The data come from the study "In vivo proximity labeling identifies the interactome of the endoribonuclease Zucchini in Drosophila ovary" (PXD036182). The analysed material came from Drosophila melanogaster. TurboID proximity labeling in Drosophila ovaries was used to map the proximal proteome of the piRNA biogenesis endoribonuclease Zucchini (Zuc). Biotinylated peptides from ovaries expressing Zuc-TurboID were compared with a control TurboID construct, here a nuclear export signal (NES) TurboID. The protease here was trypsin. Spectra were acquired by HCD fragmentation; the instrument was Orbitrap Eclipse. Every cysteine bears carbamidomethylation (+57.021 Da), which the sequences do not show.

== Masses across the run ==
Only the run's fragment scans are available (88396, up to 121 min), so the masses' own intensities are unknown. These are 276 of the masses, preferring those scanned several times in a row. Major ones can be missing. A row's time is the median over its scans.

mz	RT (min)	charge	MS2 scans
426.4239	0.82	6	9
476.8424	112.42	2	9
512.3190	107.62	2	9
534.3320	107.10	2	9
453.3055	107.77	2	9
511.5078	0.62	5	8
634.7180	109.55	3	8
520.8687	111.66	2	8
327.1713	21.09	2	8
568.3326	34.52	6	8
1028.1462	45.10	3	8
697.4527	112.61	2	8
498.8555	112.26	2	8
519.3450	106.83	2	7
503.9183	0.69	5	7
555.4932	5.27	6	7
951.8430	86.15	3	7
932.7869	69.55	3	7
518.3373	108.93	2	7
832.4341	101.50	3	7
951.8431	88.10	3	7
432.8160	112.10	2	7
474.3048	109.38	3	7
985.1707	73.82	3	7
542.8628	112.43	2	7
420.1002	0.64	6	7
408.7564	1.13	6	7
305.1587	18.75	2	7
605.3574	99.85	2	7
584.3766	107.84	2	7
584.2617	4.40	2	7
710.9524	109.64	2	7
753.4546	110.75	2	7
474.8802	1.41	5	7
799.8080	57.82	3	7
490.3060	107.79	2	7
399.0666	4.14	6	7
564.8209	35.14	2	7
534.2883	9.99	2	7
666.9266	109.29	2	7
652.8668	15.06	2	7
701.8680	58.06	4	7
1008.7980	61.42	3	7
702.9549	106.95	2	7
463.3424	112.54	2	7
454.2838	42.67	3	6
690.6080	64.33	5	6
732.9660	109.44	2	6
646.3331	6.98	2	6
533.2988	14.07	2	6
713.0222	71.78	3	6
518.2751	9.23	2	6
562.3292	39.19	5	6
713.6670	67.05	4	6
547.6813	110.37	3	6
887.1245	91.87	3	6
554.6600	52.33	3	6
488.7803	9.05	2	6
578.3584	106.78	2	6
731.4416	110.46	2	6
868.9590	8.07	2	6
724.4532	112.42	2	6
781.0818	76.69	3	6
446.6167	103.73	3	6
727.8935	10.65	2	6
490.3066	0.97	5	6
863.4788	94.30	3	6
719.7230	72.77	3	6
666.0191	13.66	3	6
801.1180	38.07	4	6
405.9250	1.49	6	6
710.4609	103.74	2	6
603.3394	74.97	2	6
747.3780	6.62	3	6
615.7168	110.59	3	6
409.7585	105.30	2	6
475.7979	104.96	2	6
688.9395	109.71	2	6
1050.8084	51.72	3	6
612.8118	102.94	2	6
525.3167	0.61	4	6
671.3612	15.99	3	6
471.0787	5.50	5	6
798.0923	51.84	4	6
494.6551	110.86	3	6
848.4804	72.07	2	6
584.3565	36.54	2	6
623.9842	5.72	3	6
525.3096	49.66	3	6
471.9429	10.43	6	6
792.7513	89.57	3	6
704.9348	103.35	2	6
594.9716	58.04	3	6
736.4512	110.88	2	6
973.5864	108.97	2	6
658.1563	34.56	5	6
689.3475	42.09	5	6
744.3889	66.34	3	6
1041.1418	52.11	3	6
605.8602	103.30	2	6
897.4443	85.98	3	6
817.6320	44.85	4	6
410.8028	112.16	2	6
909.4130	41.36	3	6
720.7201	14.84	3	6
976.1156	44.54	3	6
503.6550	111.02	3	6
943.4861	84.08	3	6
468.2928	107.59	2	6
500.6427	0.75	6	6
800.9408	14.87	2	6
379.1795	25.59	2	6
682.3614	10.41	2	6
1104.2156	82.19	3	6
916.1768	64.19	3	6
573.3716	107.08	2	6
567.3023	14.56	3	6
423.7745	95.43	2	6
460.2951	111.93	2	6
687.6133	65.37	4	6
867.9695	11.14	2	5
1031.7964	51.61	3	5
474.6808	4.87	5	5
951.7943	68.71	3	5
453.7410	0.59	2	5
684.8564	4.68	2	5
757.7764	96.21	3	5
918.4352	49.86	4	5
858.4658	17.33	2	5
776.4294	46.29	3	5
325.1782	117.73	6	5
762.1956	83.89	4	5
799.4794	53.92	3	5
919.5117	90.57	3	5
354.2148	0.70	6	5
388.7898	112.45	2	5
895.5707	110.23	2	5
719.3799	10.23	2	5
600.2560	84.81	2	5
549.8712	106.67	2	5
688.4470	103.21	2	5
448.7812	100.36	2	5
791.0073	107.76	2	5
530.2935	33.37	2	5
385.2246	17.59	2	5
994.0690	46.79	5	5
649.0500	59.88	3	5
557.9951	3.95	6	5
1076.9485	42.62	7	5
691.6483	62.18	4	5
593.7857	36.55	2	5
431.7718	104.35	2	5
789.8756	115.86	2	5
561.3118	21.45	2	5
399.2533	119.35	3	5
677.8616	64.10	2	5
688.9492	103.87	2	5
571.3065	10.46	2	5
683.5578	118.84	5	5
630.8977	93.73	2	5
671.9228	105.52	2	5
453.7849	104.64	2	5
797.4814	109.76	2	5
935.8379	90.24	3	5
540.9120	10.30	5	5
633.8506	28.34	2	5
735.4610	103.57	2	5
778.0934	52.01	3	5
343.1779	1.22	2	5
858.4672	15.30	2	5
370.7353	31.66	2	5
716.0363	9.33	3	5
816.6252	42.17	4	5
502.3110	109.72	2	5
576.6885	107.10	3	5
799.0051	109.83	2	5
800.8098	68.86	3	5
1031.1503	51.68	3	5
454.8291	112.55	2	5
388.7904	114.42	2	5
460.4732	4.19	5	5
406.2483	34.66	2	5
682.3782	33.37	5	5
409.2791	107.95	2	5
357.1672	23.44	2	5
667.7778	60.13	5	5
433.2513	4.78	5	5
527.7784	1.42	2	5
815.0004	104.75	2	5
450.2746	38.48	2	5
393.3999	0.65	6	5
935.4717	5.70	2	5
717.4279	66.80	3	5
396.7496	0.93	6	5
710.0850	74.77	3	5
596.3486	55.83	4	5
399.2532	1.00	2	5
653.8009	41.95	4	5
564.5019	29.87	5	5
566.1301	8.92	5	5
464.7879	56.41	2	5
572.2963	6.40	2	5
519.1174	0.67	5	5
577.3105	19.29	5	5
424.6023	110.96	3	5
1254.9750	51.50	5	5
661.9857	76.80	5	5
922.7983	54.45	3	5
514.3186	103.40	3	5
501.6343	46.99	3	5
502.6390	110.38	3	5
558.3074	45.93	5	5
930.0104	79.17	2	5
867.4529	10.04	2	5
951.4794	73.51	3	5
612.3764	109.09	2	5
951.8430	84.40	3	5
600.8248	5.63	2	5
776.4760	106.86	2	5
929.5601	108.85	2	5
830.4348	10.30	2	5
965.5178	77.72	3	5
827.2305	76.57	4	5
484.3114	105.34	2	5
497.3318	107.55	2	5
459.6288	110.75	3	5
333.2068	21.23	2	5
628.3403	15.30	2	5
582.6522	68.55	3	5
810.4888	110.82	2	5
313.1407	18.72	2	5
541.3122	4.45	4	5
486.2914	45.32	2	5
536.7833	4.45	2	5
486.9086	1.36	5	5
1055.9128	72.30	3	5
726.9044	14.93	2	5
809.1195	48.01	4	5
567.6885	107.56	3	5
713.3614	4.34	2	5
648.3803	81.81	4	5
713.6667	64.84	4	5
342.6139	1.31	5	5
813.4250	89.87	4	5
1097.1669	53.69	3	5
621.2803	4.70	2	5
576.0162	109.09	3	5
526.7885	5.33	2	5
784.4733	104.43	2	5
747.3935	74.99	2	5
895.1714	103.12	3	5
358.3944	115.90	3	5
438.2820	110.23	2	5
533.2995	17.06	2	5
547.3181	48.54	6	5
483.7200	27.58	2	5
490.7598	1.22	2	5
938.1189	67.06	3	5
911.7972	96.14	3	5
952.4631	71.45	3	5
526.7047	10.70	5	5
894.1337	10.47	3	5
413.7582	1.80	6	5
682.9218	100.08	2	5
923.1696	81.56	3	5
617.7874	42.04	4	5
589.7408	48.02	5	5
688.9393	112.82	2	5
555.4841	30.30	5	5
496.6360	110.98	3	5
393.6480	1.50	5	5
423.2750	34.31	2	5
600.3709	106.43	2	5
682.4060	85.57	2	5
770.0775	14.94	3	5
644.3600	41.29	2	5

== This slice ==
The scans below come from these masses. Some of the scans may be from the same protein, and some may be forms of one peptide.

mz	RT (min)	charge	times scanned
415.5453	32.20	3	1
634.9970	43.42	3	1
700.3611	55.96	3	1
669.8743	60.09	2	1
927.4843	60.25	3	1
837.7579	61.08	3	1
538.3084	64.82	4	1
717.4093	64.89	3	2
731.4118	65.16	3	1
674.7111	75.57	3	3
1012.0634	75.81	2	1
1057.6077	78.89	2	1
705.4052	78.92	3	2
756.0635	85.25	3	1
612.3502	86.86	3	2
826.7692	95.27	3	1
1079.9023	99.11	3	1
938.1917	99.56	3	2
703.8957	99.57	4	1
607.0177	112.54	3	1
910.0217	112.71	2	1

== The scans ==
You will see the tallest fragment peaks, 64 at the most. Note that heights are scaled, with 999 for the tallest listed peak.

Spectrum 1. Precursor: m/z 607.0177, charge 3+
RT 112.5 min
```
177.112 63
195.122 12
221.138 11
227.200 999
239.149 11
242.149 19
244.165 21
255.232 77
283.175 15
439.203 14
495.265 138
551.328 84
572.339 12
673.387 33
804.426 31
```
Assigned peaks:
ion	m/z
y2	244.17
y5	572.34
y6	673.39
y7	804.43
Top hit: GILQLLYTLMTTNLPK (confidence 90%)
Source protein: Nuclear pore complex protein Nup205 (Nup205, Q8IQV9)

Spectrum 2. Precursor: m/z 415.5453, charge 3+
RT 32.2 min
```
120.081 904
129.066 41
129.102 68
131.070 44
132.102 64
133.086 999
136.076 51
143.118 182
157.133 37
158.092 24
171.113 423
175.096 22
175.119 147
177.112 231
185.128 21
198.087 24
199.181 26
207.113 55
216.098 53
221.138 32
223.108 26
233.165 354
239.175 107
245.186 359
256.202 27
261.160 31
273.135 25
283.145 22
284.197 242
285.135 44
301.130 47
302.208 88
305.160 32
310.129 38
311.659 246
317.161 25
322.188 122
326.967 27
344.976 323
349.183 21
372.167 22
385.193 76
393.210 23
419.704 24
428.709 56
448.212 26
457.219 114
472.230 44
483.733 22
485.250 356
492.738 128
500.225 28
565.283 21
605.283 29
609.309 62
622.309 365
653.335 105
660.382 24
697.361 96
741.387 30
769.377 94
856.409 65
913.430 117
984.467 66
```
Assigned peaks:
ion	m/z
F immonium	120.08
internal-AG	129.07
Y immonium	136.08
internal-IA-CO	157.13
y1-NH3	158.09
y1	175.12
internal-IA	185.13
internal-AGS-H2O	198.09
internal-AGS	216.10
a2	233.17
b2	261.16
internal-HY-CO	273.14
internal-FH	285.14
internal-HY	301.13
y2-NH3	305.16
y4 2+	311.66
y2	322.19
internal-SFH	372.17
y5 2+	385.19
y6-H2O 2+	419.70
y6 2+	428.71
y7-H2O 2+	448.21
y7 2+	457.22
y8-H2O 2+	483.73
y3	485.25
y8 2+	492.74
y4-NH3	605.28
y4	622.31
y5	769.38
y6	856.41
y7	913.43
y8	984.47
Top hit: FIAGSFHYFR (confidence 99%)
Source protein: Beta-galactosidase (Ect3, Q9VGE7)

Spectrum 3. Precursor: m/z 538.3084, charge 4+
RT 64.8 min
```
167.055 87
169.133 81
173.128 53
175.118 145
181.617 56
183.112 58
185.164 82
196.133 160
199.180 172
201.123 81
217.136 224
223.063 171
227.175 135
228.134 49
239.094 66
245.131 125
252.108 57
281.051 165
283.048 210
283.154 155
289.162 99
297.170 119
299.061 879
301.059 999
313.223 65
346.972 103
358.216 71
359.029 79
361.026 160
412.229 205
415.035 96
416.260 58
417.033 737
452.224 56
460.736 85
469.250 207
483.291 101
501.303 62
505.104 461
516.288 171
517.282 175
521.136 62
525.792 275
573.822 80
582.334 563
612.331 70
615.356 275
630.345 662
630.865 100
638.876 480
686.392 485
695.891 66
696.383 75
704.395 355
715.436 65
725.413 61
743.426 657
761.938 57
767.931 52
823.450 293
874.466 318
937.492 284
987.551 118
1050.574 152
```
Assigned peaks:
ion	m/z
internal-IS-CO	173.13
y1	175.12
b2-NH3	183.11
internal-LL-CO	199.18
internal-IS	201.12
internal-IM-CO	217.14
internal-LL	227.18
internal-LN	228.13
internal-IM	245.13
internal-NH	252.11
y2	289.16
b3	313.22
internal-IML	358.22
y7 2+	412.23
y8-NH3 2+	460.74
y8 2+	469.25
b5-H2O	483.29
b5	501.30
y4	516.29
y9-NH3 2+	517.28
y9 2+	525.79
y10-NH3 2+	573.82
y10 2+	582.33
b6-H2O	612.33
y5	615.36
b6	630.35
y11 2+	638.88
y6	686.39
y12 2+	704.40
a7	715.44
b7-H2O	725.41
b7	743.43
y7	823.45
b8	874.47
y8	937.49
b9	987.55
y9	1050.57
Top hit: KAISTEIMLLLNHAVNINR (confidence 99%)
Source protein: Nuclear pore complex protein Nup205 (Nup205, Q8IQV9)

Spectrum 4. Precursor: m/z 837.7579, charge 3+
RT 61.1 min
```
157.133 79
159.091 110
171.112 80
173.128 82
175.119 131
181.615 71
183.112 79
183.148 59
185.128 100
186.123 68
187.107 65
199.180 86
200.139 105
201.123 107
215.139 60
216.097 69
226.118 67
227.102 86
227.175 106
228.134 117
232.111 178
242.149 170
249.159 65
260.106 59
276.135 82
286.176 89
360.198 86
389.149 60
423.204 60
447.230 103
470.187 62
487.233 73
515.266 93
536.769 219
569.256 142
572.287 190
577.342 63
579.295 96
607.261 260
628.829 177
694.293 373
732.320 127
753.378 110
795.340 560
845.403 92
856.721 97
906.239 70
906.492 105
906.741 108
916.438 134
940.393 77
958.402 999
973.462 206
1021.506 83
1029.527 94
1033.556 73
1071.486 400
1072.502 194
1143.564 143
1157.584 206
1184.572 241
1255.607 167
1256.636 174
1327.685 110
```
Assigned peaks:
ion	m/z
a2	157.13
internal-VA	171.11
y1	175.12
b2	185.13
internal-LL-CO	199.18
internal-QV-CO	200.14
internal-PE	227.10
internal-LL	227.18
internal-QV	228.13
internal-LQ	242.15
y3	360.20
y4	447.23
internal-PEEN	470.19
internal-PEENV	569.26
y5	607.26
y6	694.29
internal-PEENVY	732.32
b7	753.38
y7	795.34
b8	916.44
y8-H2O	940.39
y8	958.40
b9	1029.53
y9	1071.49
b10	1157.58
y10	1184.57
y11	1255.61
b12	1327.69
Top hit: LAPEENVYLQVALLYTSCSGQR (confidence 99%)
Source protein: Secretory 24CD, isoform C (Sec24CD, M9PC99)

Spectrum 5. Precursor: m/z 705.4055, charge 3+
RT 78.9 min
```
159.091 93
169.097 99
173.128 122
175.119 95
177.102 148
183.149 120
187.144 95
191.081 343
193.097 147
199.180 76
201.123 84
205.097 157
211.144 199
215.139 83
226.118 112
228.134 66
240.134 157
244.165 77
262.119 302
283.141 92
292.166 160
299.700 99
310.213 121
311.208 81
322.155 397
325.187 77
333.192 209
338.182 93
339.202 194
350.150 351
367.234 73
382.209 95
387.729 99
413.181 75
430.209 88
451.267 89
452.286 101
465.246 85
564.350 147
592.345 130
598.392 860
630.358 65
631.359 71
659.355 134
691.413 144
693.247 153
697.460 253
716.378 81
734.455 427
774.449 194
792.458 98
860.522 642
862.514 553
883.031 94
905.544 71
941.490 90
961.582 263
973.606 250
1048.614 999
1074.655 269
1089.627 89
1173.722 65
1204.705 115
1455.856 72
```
Assigned peaks:
ion	m/z
W immonium	159.09
internal-PAA	240.13
internal-GPQ	283.14
y6 2+	299.70
internal-PLV	310.21
a2	322.16
internal-PQV	325.19
internal-VPAA	339.20
b2	350.15
internal-PLVG	367.23
internal-VGPQ	382.21
internal-PAAVL	452.29
internal-PLVGPQ	592.35
y6	598.39
a5	631.36
b5	659.36
y13-NH3 2+	691.41
y7	697.46
b6	716.38
y8	860.52
y17 2+	883.03
b8	941.49
y9	973.61
y10	1074.66
y11	1173.72
y14	1455.86
Top hit: YWPLVGPQVTLYVPAAVLK (confidence 99%)
Source protein: Beta-galactosidase (Ect3, Q9VGE7)
Likely also present: GFGVSVQGIIIYR/2 at m/z 704.90, with y1 175.12, b2 205.10, b3 262.12, y2 338.18, y3 451.27, y4 564.35, y6 734.46, y7 862.51, y8 961.58, y9 1048.61, y11 1204.71

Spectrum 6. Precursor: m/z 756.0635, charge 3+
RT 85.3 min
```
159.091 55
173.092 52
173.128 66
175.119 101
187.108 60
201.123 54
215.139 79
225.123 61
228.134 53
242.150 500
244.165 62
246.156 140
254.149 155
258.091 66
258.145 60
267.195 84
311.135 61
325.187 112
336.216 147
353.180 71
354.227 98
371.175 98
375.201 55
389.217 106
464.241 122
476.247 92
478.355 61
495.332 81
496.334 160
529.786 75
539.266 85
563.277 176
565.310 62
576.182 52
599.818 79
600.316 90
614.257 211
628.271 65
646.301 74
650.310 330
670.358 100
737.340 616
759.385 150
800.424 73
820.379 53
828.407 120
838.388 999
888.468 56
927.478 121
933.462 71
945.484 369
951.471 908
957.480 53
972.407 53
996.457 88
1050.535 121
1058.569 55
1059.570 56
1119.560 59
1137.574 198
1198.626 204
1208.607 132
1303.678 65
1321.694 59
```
Assigned peaks:
ion	m/z
internal-IS-CO	173.13
y1	175.12
internal-SV	187.11
internal-IS	201.12
internal-LT	215.14
b2-NH3	225.12
b2	242.15
y2	246.16
internal-PC	258.09
internal-ASV	258.15
internal-PCI	371.18
y3	375.20
b3	389.22
y4	476.25
y5	563.28
b5	646.30
y6	650.31
internal-PCISVI	670.36
y7	737.34
b6	759.39
y8-H2O	820.38
b7-H2O	828.41
y8	838.39
b8-H2O	927.48
y9-H2O	933.46
b8	945.48
y9	951.47
y10	1050.54
b9	1058.57
b9 isotope	1059.57
y11-H2O	1119.56
y11	1137.57
b11-H2O	1198.63
y12	1208.61
y13-H2O	1303.68
y13	1321.69
Top hit: IQFPCISVIASVLTSSSTEAR (confidence 99%)
Source protein: Checkpoint protein Hus1-like (Hus1-like, Q9VN60)

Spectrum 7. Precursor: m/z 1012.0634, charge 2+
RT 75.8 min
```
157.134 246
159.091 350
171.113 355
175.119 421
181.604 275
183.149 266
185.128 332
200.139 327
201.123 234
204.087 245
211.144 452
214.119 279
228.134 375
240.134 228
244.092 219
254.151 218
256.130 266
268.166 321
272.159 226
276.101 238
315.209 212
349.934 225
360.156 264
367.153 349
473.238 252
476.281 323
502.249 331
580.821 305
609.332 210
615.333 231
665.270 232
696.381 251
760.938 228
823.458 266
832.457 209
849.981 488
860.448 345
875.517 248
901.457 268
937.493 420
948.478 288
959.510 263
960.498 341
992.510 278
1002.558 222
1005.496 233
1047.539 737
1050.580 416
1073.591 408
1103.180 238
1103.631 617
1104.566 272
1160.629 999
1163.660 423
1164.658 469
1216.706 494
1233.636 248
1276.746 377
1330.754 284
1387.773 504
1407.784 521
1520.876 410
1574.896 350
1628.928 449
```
Assigned peaks:
ion	m/z
a2	157.13
y1	175.12
b2	185.13
b3-H2O	254.15
b3	272.16
b5	502.25
b6	615.33
y13 2+	760.94
y7	823.46
y8	937.49
precursor-H2O 2+	1002.56
y9	1050.58
y10	1163.66
y10 isotope	1164.66
y11	1276.75
y13	1520.88
Top hit: AISTEIMLLLNHAVNINR picked at isotope +1 (confidence 99%)
Source protein: Nuclear pore complex protein Nup205 (Nup205, Q8IQV9)

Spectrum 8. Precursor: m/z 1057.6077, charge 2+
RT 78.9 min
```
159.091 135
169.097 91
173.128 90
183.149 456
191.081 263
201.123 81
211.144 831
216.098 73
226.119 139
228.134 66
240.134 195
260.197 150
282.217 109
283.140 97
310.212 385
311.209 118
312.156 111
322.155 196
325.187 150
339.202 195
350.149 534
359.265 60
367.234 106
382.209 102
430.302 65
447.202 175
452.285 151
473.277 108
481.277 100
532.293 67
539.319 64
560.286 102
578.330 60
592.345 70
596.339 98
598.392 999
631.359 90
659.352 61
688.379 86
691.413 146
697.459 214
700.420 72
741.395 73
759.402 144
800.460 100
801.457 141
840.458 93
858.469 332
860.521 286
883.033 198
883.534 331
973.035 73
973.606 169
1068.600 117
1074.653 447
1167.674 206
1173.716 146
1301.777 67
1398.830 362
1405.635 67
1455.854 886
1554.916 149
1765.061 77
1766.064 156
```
Same neutral mass as scan 5, at another charge and at about the same time. Shared peaks include that scan's y6, y7, y8, y9, y10, y11, y14 and y17 2+.
Assigned peaks:
ion	m/z
W immonium	159.09
internal-PA	169.10
internal-VT-CO	173.13
internal-PL-CO	183.15
internal-VT	201.12
internal-PL	211.14
internal-PQ	226.12
internal-QV	228.13
internal-PAA	240.13
y2	260.20
internal-GPQ	283.14
internal-PLV	310.21
a2	322.16
internal-PQV	325.19
internal-VPAA	339.20
b2	350.15
y3	359.27
internal-PLVG	367.23
internal-VGPQ	382.21
y4	430.30
b3	447.20
internal-PAAVL	452.29
internal-LYVP	473.28
a4	532.29
internal-PQVTL	539.32
b4	560.29
internal-PLVGPQ	592.35
y6	598.39
a5	631.36
b5	659.35
y13-NH3 2+	691.41
y7	697.46
y8	860.52
y17 2+	883.03
y17 2+ isotope	883.53
y9	973.61
y10	1074.65
y11	1173.72
y12	1301.78
y13	1398.83
y14	1455.85
y15	1554.92
y17	1765.06
y17 isotope	1766.06
Top hit: YWPLVGPQVTLYVPAAVLK (confidence 99%)
Source protein: Beta-galactosidase (Ect3, Q9VGE7)

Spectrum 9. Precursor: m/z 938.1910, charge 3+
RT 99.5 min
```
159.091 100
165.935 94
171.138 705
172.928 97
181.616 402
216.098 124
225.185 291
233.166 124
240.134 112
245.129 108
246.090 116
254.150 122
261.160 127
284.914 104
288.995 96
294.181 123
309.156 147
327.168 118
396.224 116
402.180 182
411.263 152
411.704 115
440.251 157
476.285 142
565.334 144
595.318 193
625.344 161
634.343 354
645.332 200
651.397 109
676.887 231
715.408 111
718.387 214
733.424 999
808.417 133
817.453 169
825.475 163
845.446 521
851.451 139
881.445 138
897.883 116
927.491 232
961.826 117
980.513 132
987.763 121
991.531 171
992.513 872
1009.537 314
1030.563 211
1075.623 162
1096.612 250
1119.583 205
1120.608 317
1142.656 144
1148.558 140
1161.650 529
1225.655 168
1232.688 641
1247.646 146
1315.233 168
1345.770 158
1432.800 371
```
Assigned peaks:
ion	m/z
b2	216.10
internal-LF-CO	233.17
internal-LF	261.16
y2	294.18
internal-PQT-H2O	309.16
internal-PQT	327.17
internal-LPQT	440.25
internal-SLFK	476.29
b11 2+	634.34
b6	645.33
y6-H2O	715.41
y6	733.42
b15-H2O 2+	817.45
b8	845.45
b17 2+	927.49
b9	992.51
y19-H2O 2+	1075.62
b10	1120.61
y10	1161.65
y11	1232.69
y12	1345.77
y13	1432.80
Top hit: NTSRSVSLFKFISLASDLLPQTLFK (confidence 99%)
Source protein: Nuclear pore complex protein Nup205 (Nup205, Q8IQV9)

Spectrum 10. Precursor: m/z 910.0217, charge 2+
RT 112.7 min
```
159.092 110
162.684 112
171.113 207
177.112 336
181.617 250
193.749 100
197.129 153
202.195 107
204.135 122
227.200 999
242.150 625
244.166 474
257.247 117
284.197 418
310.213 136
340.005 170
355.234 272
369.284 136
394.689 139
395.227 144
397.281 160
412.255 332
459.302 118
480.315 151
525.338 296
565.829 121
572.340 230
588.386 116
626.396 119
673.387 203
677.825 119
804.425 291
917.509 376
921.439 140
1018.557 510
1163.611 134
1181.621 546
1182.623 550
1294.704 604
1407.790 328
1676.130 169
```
The same neutral mass as scan 1, at another charge and at about the same time. Shared peaks include scan 1's y2, y5, y6 and y7.
Assigned peaks:
ion	m/z
b2	171.11
internal-LQ	242.15
y2	244.17
b3	284.20
internal-ILQ	355.23
b4-NH3	395.23
b4	412.26
b5	525.34
y5	572.34
y6	673.39
y7	804.43
y8	917.51
y9	1018.56
y10-H2O	1163.61
y10	1181.62
y10 isotope	1182.62
y11	1294.70
y12	1407.79
Top hit: GILQLLYTLMTTNLPK (confidence 99%)
Source protein: Nuclear pore complex protein Nup205 (Nup205, Q8IQV9)

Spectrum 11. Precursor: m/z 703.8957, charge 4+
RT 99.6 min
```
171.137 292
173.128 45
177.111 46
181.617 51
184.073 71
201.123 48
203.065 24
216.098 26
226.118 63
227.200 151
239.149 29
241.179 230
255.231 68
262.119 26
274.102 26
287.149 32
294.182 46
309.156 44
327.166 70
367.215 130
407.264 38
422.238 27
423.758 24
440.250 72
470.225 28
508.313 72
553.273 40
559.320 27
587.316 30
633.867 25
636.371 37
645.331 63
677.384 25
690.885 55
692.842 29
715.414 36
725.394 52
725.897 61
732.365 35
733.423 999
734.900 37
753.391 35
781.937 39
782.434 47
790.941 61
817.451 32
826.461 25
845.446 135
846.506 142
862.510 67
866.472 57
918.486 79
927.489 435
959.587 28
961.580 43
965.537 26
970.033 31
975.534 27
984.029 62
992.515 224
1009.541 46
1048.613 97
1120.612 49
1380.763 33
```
The same neutral mass as scan 9, in a different charge state and at about the same time. Recurring here: that scan's b2, b6, b8, b9, b10, b17 2+, y2 and y6.
Assigned peaks:
ion	m/z
internal-SL-CO	173.13
internal-SL	201.12
internal-SD	203.07
b2	216.10
internal-PQ	226.12
internal-ASD	274.10
y2	294.18
internal-PQT-H2O	309.16
internal-PQT	327.17
y6 2+	367.22
y3	407.26
y7 2+	423.76
internal-LPQT	440.25
y4	508.31
internal-PQTLF	587.32
y5	636.37
b6	645.33
b12 2+	690.89
y6-H2O	715.41
b13-H2O 2+	725.39
b13-H2O 2+ isotope	725.90
b7	732.37
y6	733.42
b14-H2O 2+	781.94
b14-NH3 2+	782.43
b14 2+	790.94
b15-H2O 2+	817.45
b15 2+	826.46
b8	845.45
y7	846.51
b17-H2O 2+	918.49
b17 2+	927.49
y8	959.59
b18 2+	984.03
b9	992.52
b10	1120.61
b12	1380.76
Top hit: NTSRSVSLFKFISLASDLLPQTLFK (confidence 99%)
Source protein: Nuclear pore complex protein Nup205 (Nup205, Q8IQV9)

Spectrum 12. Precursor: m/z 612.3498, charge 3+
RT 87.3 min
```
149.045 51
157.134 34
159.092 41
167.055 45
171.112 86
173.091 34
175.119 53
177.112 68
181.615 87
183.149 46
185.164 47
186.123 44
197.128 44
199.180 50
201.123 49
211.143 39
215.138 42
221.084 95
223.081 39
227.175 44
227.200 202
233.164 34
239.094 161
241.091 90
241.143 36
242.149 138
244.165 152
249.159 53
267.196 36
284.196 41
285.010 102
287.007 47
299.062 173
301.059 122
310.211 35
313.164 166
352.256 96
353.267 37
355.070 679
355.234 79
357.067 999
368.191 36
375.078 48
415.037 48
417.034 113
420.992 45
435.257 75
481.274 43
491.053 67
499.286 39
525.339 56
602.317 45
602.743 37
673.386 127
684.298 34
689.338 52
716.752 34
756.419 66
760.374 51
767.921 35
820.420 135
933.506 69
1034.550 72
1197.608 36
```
Compared with scan 1, the neutral mass is about 16.00 Da heavier. The peaks in common include scan 1's y2 and y6. Moved by the same mass: scan 1's y7 to 820.42.
Assigned peaks:
ion	m/z
b2	171.11
y2	244.17
b3	284.20
b5	525.34
y6	673.39
y7-CH4SO	756.42
y7	820.42
y8	933.51
y9	1034.55
y10	1197.61
Top hit: GILQLLYTLM(+15.99)TTNLPK (confidence 90%)
Source protein: Nuclear pore complex protein Nup205 (Nup205, Q8IQV9)

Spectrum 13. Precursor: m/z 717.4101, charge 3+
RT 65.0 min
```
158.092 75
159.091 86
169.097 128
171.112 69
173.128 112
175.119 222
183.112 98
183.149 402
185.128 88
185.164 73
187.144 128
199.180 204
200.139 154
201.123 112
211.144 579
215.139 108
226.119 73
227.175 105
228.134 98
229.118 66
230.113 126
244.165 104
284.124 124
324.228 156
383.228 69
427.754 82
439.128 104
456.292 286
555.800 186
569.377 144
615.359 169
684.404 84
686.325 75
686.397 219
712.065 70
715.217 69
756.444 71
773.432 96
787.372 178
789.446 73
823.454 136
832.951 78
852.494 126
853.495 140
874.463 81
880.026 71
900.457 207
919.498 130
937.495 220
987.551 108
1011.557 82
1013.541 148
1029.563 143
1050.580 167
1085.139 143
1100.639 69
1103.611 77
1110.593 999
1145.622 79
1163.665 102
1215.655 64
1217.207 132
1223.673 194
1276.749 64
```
Same neutral mass as scan 3, at another charge and at about the same time. The peaks in common include that scan's b8, b9, y1, y5, y6, y7, y8 and y9.
Assigned peaks:
ion	m/z
y1-NH3	158.09
y1	175.12
b2-NH3	183.11
b2	200.14
b4-NH3	383.23
y5	615.36
y6	686.40
y7	823.45
b8	874.46
y16 2+	919.50
y8	937.50
b9	987.55
y18 2+	1011.56
y9	1050.58
b10	1100.64
y10	1163.67
y11	1276.75
Top hit: KAISTEIMLLLNHAVNINR (confidence 99%)
Source protein: Nuclear pore complex protein Nup205 (Nup205, Q8IQV9)
Likely also present: LLTQARPQLDVFLKYAKVELTPPTPADIPAIR/5 at m/z 715.81, with b2 227.18, y4 456.29, y5 569.38, y6 684.40, y8 852.49

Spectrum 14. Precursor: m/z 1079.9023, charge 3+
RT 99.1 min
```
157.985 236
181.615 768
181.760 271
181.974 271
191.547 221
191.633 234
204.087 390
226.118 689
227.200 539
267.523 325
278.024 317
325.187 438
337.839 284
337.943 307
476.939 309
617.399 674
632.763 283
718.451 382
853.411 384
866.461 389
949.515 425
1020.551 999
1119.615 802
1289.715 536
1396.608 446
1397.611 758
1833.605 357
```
Assigned peaks:
ion	m/z
internal-PQV	325.19
y5	617.40
y6	718.45
y8	949.52
y9	1020.55
y10	1119.62
y12	1289.72
b11	1396.61
b11 isotope	1397.61
Top hit: IMICDHPNWQTPQVLLGLVACATPLFLK picked at isotope +2 (confidence 90%)
Source protein: Nuclear pore complex protein Nup205 (Nup205, Q8IQV9)

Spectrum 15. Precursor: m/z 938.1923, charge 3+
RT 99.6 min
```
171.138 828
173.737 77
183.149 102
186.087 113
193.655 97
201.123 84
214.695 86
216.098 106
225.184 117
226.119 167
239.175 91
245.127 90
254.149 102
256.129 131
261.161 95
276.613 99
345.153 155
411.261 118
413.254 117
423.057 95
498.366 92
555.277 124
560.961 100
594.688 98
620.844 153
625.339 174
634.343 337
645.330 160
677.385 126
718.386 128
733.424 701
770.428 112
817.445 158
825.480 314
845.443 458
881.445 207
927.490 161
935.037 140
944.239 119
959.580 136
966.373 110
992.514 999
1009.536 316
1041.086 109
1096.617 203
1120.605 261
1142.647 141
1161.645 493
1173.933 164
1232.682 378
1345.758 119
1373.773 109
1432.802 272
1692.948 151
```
The same neutral mass as scan 11, in a different charge state and at about the same time. Shared peaks include scan 11's b2, b6, b8, b9, b10, b17 2+, y6 and y8.
Assigned peaks:
ion	m/z
internal-SL	201.12
b2	216.10
internal-PQ	226.12
internal-LF	261.16
b11-H2O 2+	625.34
b11 2+	634.34
b6	645.33
y6	733.42
b15-H2O 2+	817.45
b8	845.44
b17 2+	927.49
y8	959.58
b9	992.51
y18 2+	1041.09
b10	1120.61
y10	1161.65
y11	1232.68
y12	1345.76
y13	1432.80
y15	1692.95
Top hit: NTSRSVSLFKFISLASDLLPQTLFK (confidence 99%)
Source protein: Nuclear pore complex protein Nup205 (Nup205, Q8IQV9)

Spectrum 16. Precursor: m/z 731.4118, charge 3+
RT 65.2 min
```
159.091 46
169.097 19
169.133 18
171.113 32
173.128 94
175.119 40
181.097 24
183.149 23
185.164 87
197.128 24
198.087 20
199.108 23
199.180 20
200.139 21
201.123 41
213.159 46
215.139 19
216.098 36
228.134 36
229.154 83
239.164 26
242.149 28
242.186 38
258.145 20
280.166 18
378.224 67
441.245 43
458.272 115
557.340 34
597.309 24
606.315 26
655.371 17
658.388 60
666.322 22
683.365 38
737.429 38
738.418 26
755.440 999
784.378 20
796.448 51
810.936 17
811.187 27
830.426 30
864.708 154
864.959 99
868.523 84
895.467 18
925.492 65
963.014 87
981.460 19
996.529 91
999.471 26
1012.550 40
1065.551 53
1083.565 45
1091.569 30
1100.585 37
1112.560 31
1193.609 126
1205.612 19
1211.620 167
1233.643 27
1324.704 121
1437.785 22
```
Assigned peaks:
ion	m/z
W immonium	159.09
internal-VP-CO	169.13
internal-PT-CO	171.11
internal-TV-CO	173.13
y1	175.12
internal-PT-H2O	181.10
a2	185.16
internal-VP	197.13
internal-SQ-H2O	198.09
internal-PT	199.11
internal-TV	201.12
b2	213.16
internal-SQ	216.10
internal-QI	242.15
y7 2+	378.22
y4-NH3	441.25
y4	458.27
y5	557.34
b10-H2O 2+	597.31
b10 2+	606.32
a5	655.37
y6	658.39
b5	683.37
y7-H2O	737.43
y7-NH3	738.42
y7	755.44
b6	796.45
y8	868.52
b7	925.49
b8	996.53
b9-H2O	1065.55
b9	1083.57
b10-H2O	1193.61
b10	1211.62
b11	1324.70
b12	1437.79
Top hit: VIWFHLEASQIIPTVPVSR (confidence 99%)
Source protein: Nuclear pore complex protein Nup205 (Nup205, Q8IQV9)

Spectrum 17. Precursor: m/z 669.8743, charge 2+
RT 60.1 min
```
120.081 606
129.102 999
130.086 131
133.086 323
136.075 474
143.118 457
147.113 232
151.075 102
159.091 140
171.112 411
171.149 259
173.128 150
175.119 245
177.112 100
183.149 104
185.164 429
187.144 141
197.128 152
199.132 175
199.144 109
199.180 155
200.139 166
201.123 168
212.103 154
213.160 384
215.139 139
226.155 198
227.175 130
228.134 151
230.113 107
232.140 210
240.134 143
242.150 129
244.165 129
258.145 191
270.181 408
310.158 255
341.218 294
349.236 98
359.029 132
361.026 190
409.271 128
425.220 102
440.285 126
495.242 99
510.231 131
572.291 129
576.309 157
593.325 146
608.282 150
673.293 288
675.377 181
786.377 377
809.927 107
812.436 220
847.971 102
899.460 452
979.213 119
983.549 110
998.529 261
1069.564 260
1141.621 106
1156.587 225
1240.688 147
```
Assigned peaks:
ion	m/z
Y immonium	136.08
a2	143.12
b2	171.11
y1	175.12
y2	232.14
b3	270.18
b4	341.22
b5	440.29
y4	510.23
y10-NH3 2+	576.31
y5	673.29
y6	786.38
y7	899.46
y8	998.53
y9	1069.56
Top hit: GLVAVLLYYDGR (confidence 99%)
Source protein: Nuclear pore complex protein Nup205 (Nup205, Q8IQV9)

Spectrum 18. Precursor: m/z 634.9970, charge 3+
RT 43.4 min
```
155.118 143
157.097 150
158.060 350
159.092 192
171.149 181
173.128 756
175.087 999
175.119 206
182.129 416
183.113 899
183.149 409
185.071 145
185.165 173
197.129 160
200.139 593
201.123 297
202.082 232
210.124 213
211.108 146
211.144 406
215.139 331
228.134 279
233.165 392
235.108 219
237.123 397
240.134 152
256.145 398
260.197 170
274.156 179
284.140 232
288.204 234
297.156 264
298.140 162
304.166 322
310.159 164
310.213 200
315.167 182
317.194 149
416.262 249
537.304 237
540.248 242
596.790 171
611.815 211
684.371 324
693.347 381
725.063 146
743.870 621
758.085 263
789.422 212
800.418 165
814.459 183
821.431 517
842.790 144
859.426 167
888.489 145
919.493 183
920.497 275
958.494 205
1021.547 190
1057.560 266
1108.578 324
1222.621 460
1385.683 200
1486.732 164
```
Assigned peaks:
ion	m/z
b2	157.10
y2	260.20
b3	304.17
y4	537.30
y10 2+	611.82
y5	684.37
y11 2+	693.35
y12 2+	743.87
y13 2+	800.42
y6	821.43
y7	920.50
y8	1021.55
y9	1108.58
y10	1222.62
y11	1385.68
y12	1486.73
Top hit: VGFITYNSTVHFYNIK (confidence 99%)
Source protein: Secretory 24CD, isoform C (Sec24CD, M9PC99)

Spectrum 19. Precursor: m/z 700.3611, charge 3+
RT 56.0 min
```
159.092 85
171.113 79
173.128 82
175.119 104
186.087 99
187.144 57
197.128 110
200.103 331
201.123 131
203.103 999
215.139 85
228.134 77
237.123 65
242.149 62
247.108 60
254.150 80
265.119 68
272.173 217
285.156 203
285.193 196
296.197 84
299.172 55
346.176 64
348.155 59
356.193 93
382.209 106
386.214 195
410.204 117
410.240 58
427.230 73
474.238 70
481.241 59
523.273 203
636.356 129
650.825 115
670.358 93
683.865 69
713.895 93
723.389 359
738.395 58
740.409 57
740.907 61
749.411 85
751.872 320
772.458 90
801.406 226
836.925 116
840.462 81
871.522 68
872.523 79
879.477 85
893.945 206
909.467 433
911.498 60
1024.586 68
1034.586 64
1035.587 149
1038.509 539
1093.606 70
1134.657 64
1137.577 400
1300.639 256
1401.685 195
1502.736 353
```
Assigned peaks:
ion	m/z
W immonium	159.09
internal-GL	171.11
internal-VT-CO	173.13
y1	175.12
internal-NA	186.09
b3	200.10
internal-VT	201.12
internal-TT	203.10
internal-LN	228.13
internal-TY-CO	237.12
internal-AGL	242.15
internal-TY-H2O	247.11
internal-TY	265.12
y2	272.17
internal-GLN	285.16
internal-LNA	299.17
internal-AGLN	356.19
y3	386.21
b5-NH3	410.20
b5	427.23
b6-NH3	481.24
y4	523.27
y5	636.36
y10 2+	650.83
y6	723.39
y12 2+	751.87
y13 2+	801.41
y14 2+	836.93
y15 2+	893.95
y7	909.47
y8	1038.51
y9	1137.58
y10	1300.64
y11	1401.69
y12	1502.74
Top hit: AAGLNAVTTYVEWSLHNPR (confidence 99%)
Source protein: Beta-galactosidase (Ect3, Q9VGE7)

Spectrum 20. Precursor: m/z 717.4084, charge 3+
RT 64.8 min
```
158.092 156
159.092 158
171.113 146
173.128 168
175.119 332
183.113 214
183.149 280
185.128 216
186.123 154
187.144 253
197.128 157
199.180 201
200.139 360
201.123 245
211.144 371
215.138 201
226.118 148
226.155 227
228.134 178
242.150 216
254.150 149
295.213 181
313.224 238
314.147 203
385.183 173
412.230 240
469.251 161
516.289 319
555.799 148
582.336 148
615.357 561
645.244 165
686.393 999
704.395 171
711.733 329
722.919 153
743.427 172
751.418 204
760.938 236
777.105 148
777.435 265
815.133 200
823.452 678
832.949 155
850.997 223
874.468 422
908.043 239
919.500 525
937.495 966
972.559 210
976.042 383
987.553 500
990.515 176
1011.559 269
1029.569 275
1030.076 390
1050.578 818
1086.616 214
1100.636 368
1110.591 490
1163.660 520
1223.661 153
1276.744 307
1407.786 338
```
The same neutral mass as scan 3, at another charge and at about the same time. Recurring here: scan 3's y6, y7, y7 2+, y8, y8 2+, y9, y10 2+ and y12 2+.
Assigned peaks:
ion	m/z
y1-NH3	158.09
internal-AV	171.11
internal-IS-CO	173.13
y1	175.12
b2-NH3	183.11
internal-AI	185.13
b2	200.14
internal-IS	201.12
internal-LN	228.13
b5-H2O 2+	242.15
b3-H2O	295.21
b3	313.22
y7 2+	412.23
y8 2+	469.25
y4	516.29
y10 2+	582.34
y5	615.36
y6	686.39
y12 2+	704.40
precursor-NH3 3+	711.73
b7	743.43
y13 2+	760.94
y7	823.45
b8	874.47
y16 2+	919.50
y8	937.50
y17 2+	976.04
b9	987.55
y18 2+	1011.56
y9	1050.58
b10	1100.64
y10	1163.66
y11	1276.74
y12	1407.79
Top hit: KAISTEIMLLLNHAVNINR (confidence 99%)
Source protein: Nuclear pore complex protein Nup205 (Nup205, Q8IQV9)

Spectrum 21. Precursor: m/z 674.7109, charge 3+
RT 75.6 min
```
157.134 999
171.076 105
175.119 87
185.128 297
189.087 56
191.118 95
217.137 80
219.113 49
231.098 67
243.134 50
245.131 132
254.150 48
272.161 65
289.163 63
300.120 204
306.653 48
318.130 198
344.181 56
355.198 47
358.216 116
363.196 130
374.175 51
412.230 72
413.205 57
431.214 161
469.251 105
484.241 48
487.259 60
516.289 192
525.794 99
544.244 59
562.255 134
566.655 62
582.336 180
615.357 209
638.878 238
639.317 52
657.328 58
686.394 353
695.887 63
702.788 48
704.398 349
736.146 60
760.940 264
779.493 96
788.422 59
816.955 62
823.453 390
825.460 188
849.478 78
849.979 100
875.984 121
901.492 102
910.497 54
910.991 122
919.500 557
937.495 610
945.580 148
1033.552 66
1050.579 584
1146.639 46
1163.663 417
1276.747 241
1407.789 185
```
Relative to scan 20, the neutral mass is about 128.09 Da lighter. Shared peaks include scan 20's y8, y8 2+, y9, y10, y10 2+, y11, y13 2+ and y16 2+. Shifted by that mass: that scan's b3 to 185.13 (b2 here).
Assigned peaks:
ion	m/z
a2	157.13
internal-ST-H2O	171.08
y1	175.12
b2	185.13
internal-ST	189.09
internal-IM-CO	217.14
internal-TE	231.10
internal-EI	243.13
internal-IM	245.13
b3-H2O	254.15
b3	272.16
y2	289.16
internal-STE-H2O	300.12
internal-STE	318.13
internal-TEI	344.18
b4-H2O	355.20
internal-IML	358.22
internal-EIM	374.18
y7 2+	412.23
internal-ISTE	431.21
y8 2+	469.25
b5-H2O	484.24
internal-EIML	487.26
y4	516.29
y9 2+	525.79
y10 2+	582.34
y5	615.36
y11 2+	638.88
y6	686.39
y13 2+	760.94
y14-NH3 2+	816.96
y7	823.45
y14 2+	825.46
y15 2+	875.98
y16-H2O 2+	910.50
y16-NH3 2+	910.99
y16 2+	919.50
y8	937.50
y9-NH3	1033.55
y9	1050.58
y10-NH3	1146.64
y10	1163.66
y11	1276.75
Top hit: AISTEIMLLLNHAVNINR (confidence 99%)
Source protein: Nuclear pore complex protein Nup205 (Nup205, Q8IQV9)

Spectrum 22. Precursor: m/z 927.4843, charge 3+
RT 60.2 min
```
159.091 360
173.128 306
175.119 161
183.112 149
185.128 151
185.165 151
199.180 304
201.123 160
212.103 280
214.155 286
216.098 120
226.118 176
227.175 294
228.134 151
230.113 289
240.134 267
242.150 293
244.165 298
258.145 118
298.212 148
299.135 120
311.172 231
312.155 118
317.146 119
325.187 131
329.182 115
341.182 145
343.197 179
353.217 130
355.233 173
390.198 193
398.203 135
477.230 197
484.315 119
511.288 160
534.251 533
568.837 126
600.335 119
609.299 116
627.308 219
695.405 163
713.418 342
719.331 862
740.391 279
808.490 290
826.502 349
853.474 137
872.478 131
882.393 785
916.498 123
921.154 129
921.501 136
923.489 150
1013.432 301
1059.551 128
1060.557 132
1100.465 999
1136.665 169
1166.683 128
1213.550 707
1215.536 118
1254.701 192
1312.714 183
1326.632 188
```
Assigned peaks:
ion	m/z
internal-VT-CO	173.13
internal-VT-H2O	183.11
internal-LA	185.13
a2	199.18
internal-VT	201.12
internal-PN	212.10
internal-QL-CO	214.16
b2	227.18
y4-H2O 2+	230.11
internal-QL	242.15
y2-H2O	258.15
b3	298.21
internal-STQ-H2O	299.14
internal-PNV	311.17
internal-STQ	317.15
internal-LPN	325.19
internal-VTQ	329.18
internal-TQL	343.20
internal-QIL	355.23
y3	390.20
internal-PNVS	398.20
y4	477.23
b5	484.32
y5	534.25
internal-PNVSTQ	627.31
b7-H2O	695.41
b7	713.42
y7	719.33
b8-H2O	808.49
b8	826.50
y8	882.39
y9	1013.43
y10	1100.47
b11	1136.67
y11	1213.55
y12	1326.63
Top hit: ILASVTQLPNVSTQILSMYGQGSNEK picked at isotope +2 (confidence 99%)
Source protein: Nuclear pore complex protein Nup205 (Nup205, Q8IQV9)

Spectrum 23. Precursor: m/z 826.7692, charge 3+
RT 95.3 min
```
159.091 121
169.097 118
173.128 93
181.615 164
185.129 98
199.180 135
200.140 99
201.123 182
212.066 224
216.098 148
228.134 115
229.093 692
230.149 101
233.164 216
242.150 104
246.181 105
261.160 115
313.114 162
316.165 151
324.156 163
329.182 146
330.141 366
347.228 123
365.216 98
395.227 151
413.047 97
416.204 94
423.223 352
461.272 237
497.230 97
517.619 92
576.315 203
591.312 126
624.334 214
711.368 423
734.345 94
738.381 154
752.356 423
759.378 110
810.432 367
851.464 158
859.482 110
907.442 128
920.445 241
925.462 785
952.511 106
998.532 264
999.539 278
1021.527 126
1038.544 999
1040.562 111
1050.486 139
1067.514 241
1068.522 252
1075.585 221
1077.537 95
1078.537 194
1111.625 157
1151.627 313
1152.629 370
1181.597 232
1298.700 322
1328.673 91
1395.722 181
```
Assigned peaks:
ion	m/z
internal-PA	169.10
internal-TV-CO	173.13
internal-TV	201.12
b2-NH3	212.07
internal-NT	216.10
b2	229.09
internal-FI-CO	233.16
y2	246.18
internal-FI	261.16
b3-NH3	313.11
internal-PAF	316.17
internal-PPE	324.16
b3	330.14
y3	347.23
internal-PPEV	423.22
y4	461.27
y10 2+	576.32
internal-PPEVPA	591.31
y5	624.33
y6	711.37
b7-H2O	734.35
b7	752.36
y7	810.43
y8-H2O	907.44
b9	920.45
y8	925.46
y9-NH3	1021.53
y9	1038.54
b10-NH3	1050.49
b10	1067.51
b10 isotope	1068.52
y10	1151.63
y10 isotope	1152.63
y11	1298.70
Top hit: NNTPPEVPAFIFIIDVSYNTVK (confidence 99%)
Source protein: Secretory 24CD, isoform C (Sec24CD, M9PC99)

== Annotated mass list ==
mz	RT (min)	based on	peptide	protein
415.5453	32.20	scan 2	FIAGSFHYFR	Ect3
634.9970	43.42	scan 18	VGFITYNSTVHFYNIK	Sec24CD
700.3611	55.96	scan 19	AAGLNAVTTYVEWSLHNPR	Ect3
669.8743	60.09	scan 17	GLVAVLLYYDGR	Nup205
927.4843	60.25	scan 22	ILASVTQLPNVSTQILSMYGQGSNEK picked at isotope +2	Nup205
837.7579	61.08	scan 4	LAPEENVYLQVALLYTSCSGQR	Sec24CD
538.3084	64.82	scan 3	KAISTEIMLLLNHAVNINR	Nup205
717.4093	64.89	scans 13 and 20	KAISTEIMLLLNHAVNINR	Nup205
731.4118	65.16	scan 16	VIWFHLEASQIIPTVPVSR	Nup205
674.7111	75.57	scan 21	AISTEIMLLLNHAVNINR	Nup205
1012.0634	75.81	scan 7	AISTEIMLLLNHAVNINR picked at isotope +1	Nup205
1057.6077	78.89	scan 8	YWPLVGPQVTLYVPAAVLK	Ect3
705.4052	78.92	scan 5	YWPLVGPQVTLYVPAAVLK	Ect3
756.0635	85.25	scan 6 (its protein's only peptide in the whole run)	IQFPCISVIASVLTSSSTEAR	Hus1-like (rests on one peptide)
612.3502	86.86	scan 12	GILQLLYTLM(+15.99)TTNLPK	Nup205
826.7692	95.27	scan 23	NNTPPEVPAFIFIIDVSYNTVK	Sec24CD
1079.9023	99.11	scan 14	IMICDHPNWQTPQVLLGLVACATPLFLK picked at isotope +2	Nup205
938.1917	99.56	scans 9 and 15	NTSRSVSLFKFISLASDLLPQTLFK	Nup205
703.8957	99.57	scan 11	NTSRSVSLFKFISLASDLLPQTLFK	Nup205
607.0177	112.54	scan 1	GILQLLYTLMTTNLPK	Nup205
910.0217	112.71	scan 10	GILQLLYTLMTTNLPK	Nup205

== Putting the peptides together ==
- Scans 1, 3, 7, 9, 10, 11, 12, 13, 14, 15, 16, 17, 20, 21 and 22: 8 peptides of Nuclear pore complex protein Nup205 (Nup205, Q8IQV9). These scans cover residues 145-156, 497-521, 625-652, 671-689, 715-730, 920-945 and 1339-1357 of its 2090 residues.
- Scans 2, 5, 8 and 19: 3 peptides of Beta-galactosidase (Ect3, Q9VGE7). These scans cover residues 42-51, 66-84 and 586-604 of its 637 residues.
- Scans 4, 18 and 23: 3 peptides of Secretory 24CD, isoform C (Sec24CD, M9PC99). These scans cover residues 595-616, 647-662 and 899-920 of its 1231 residues.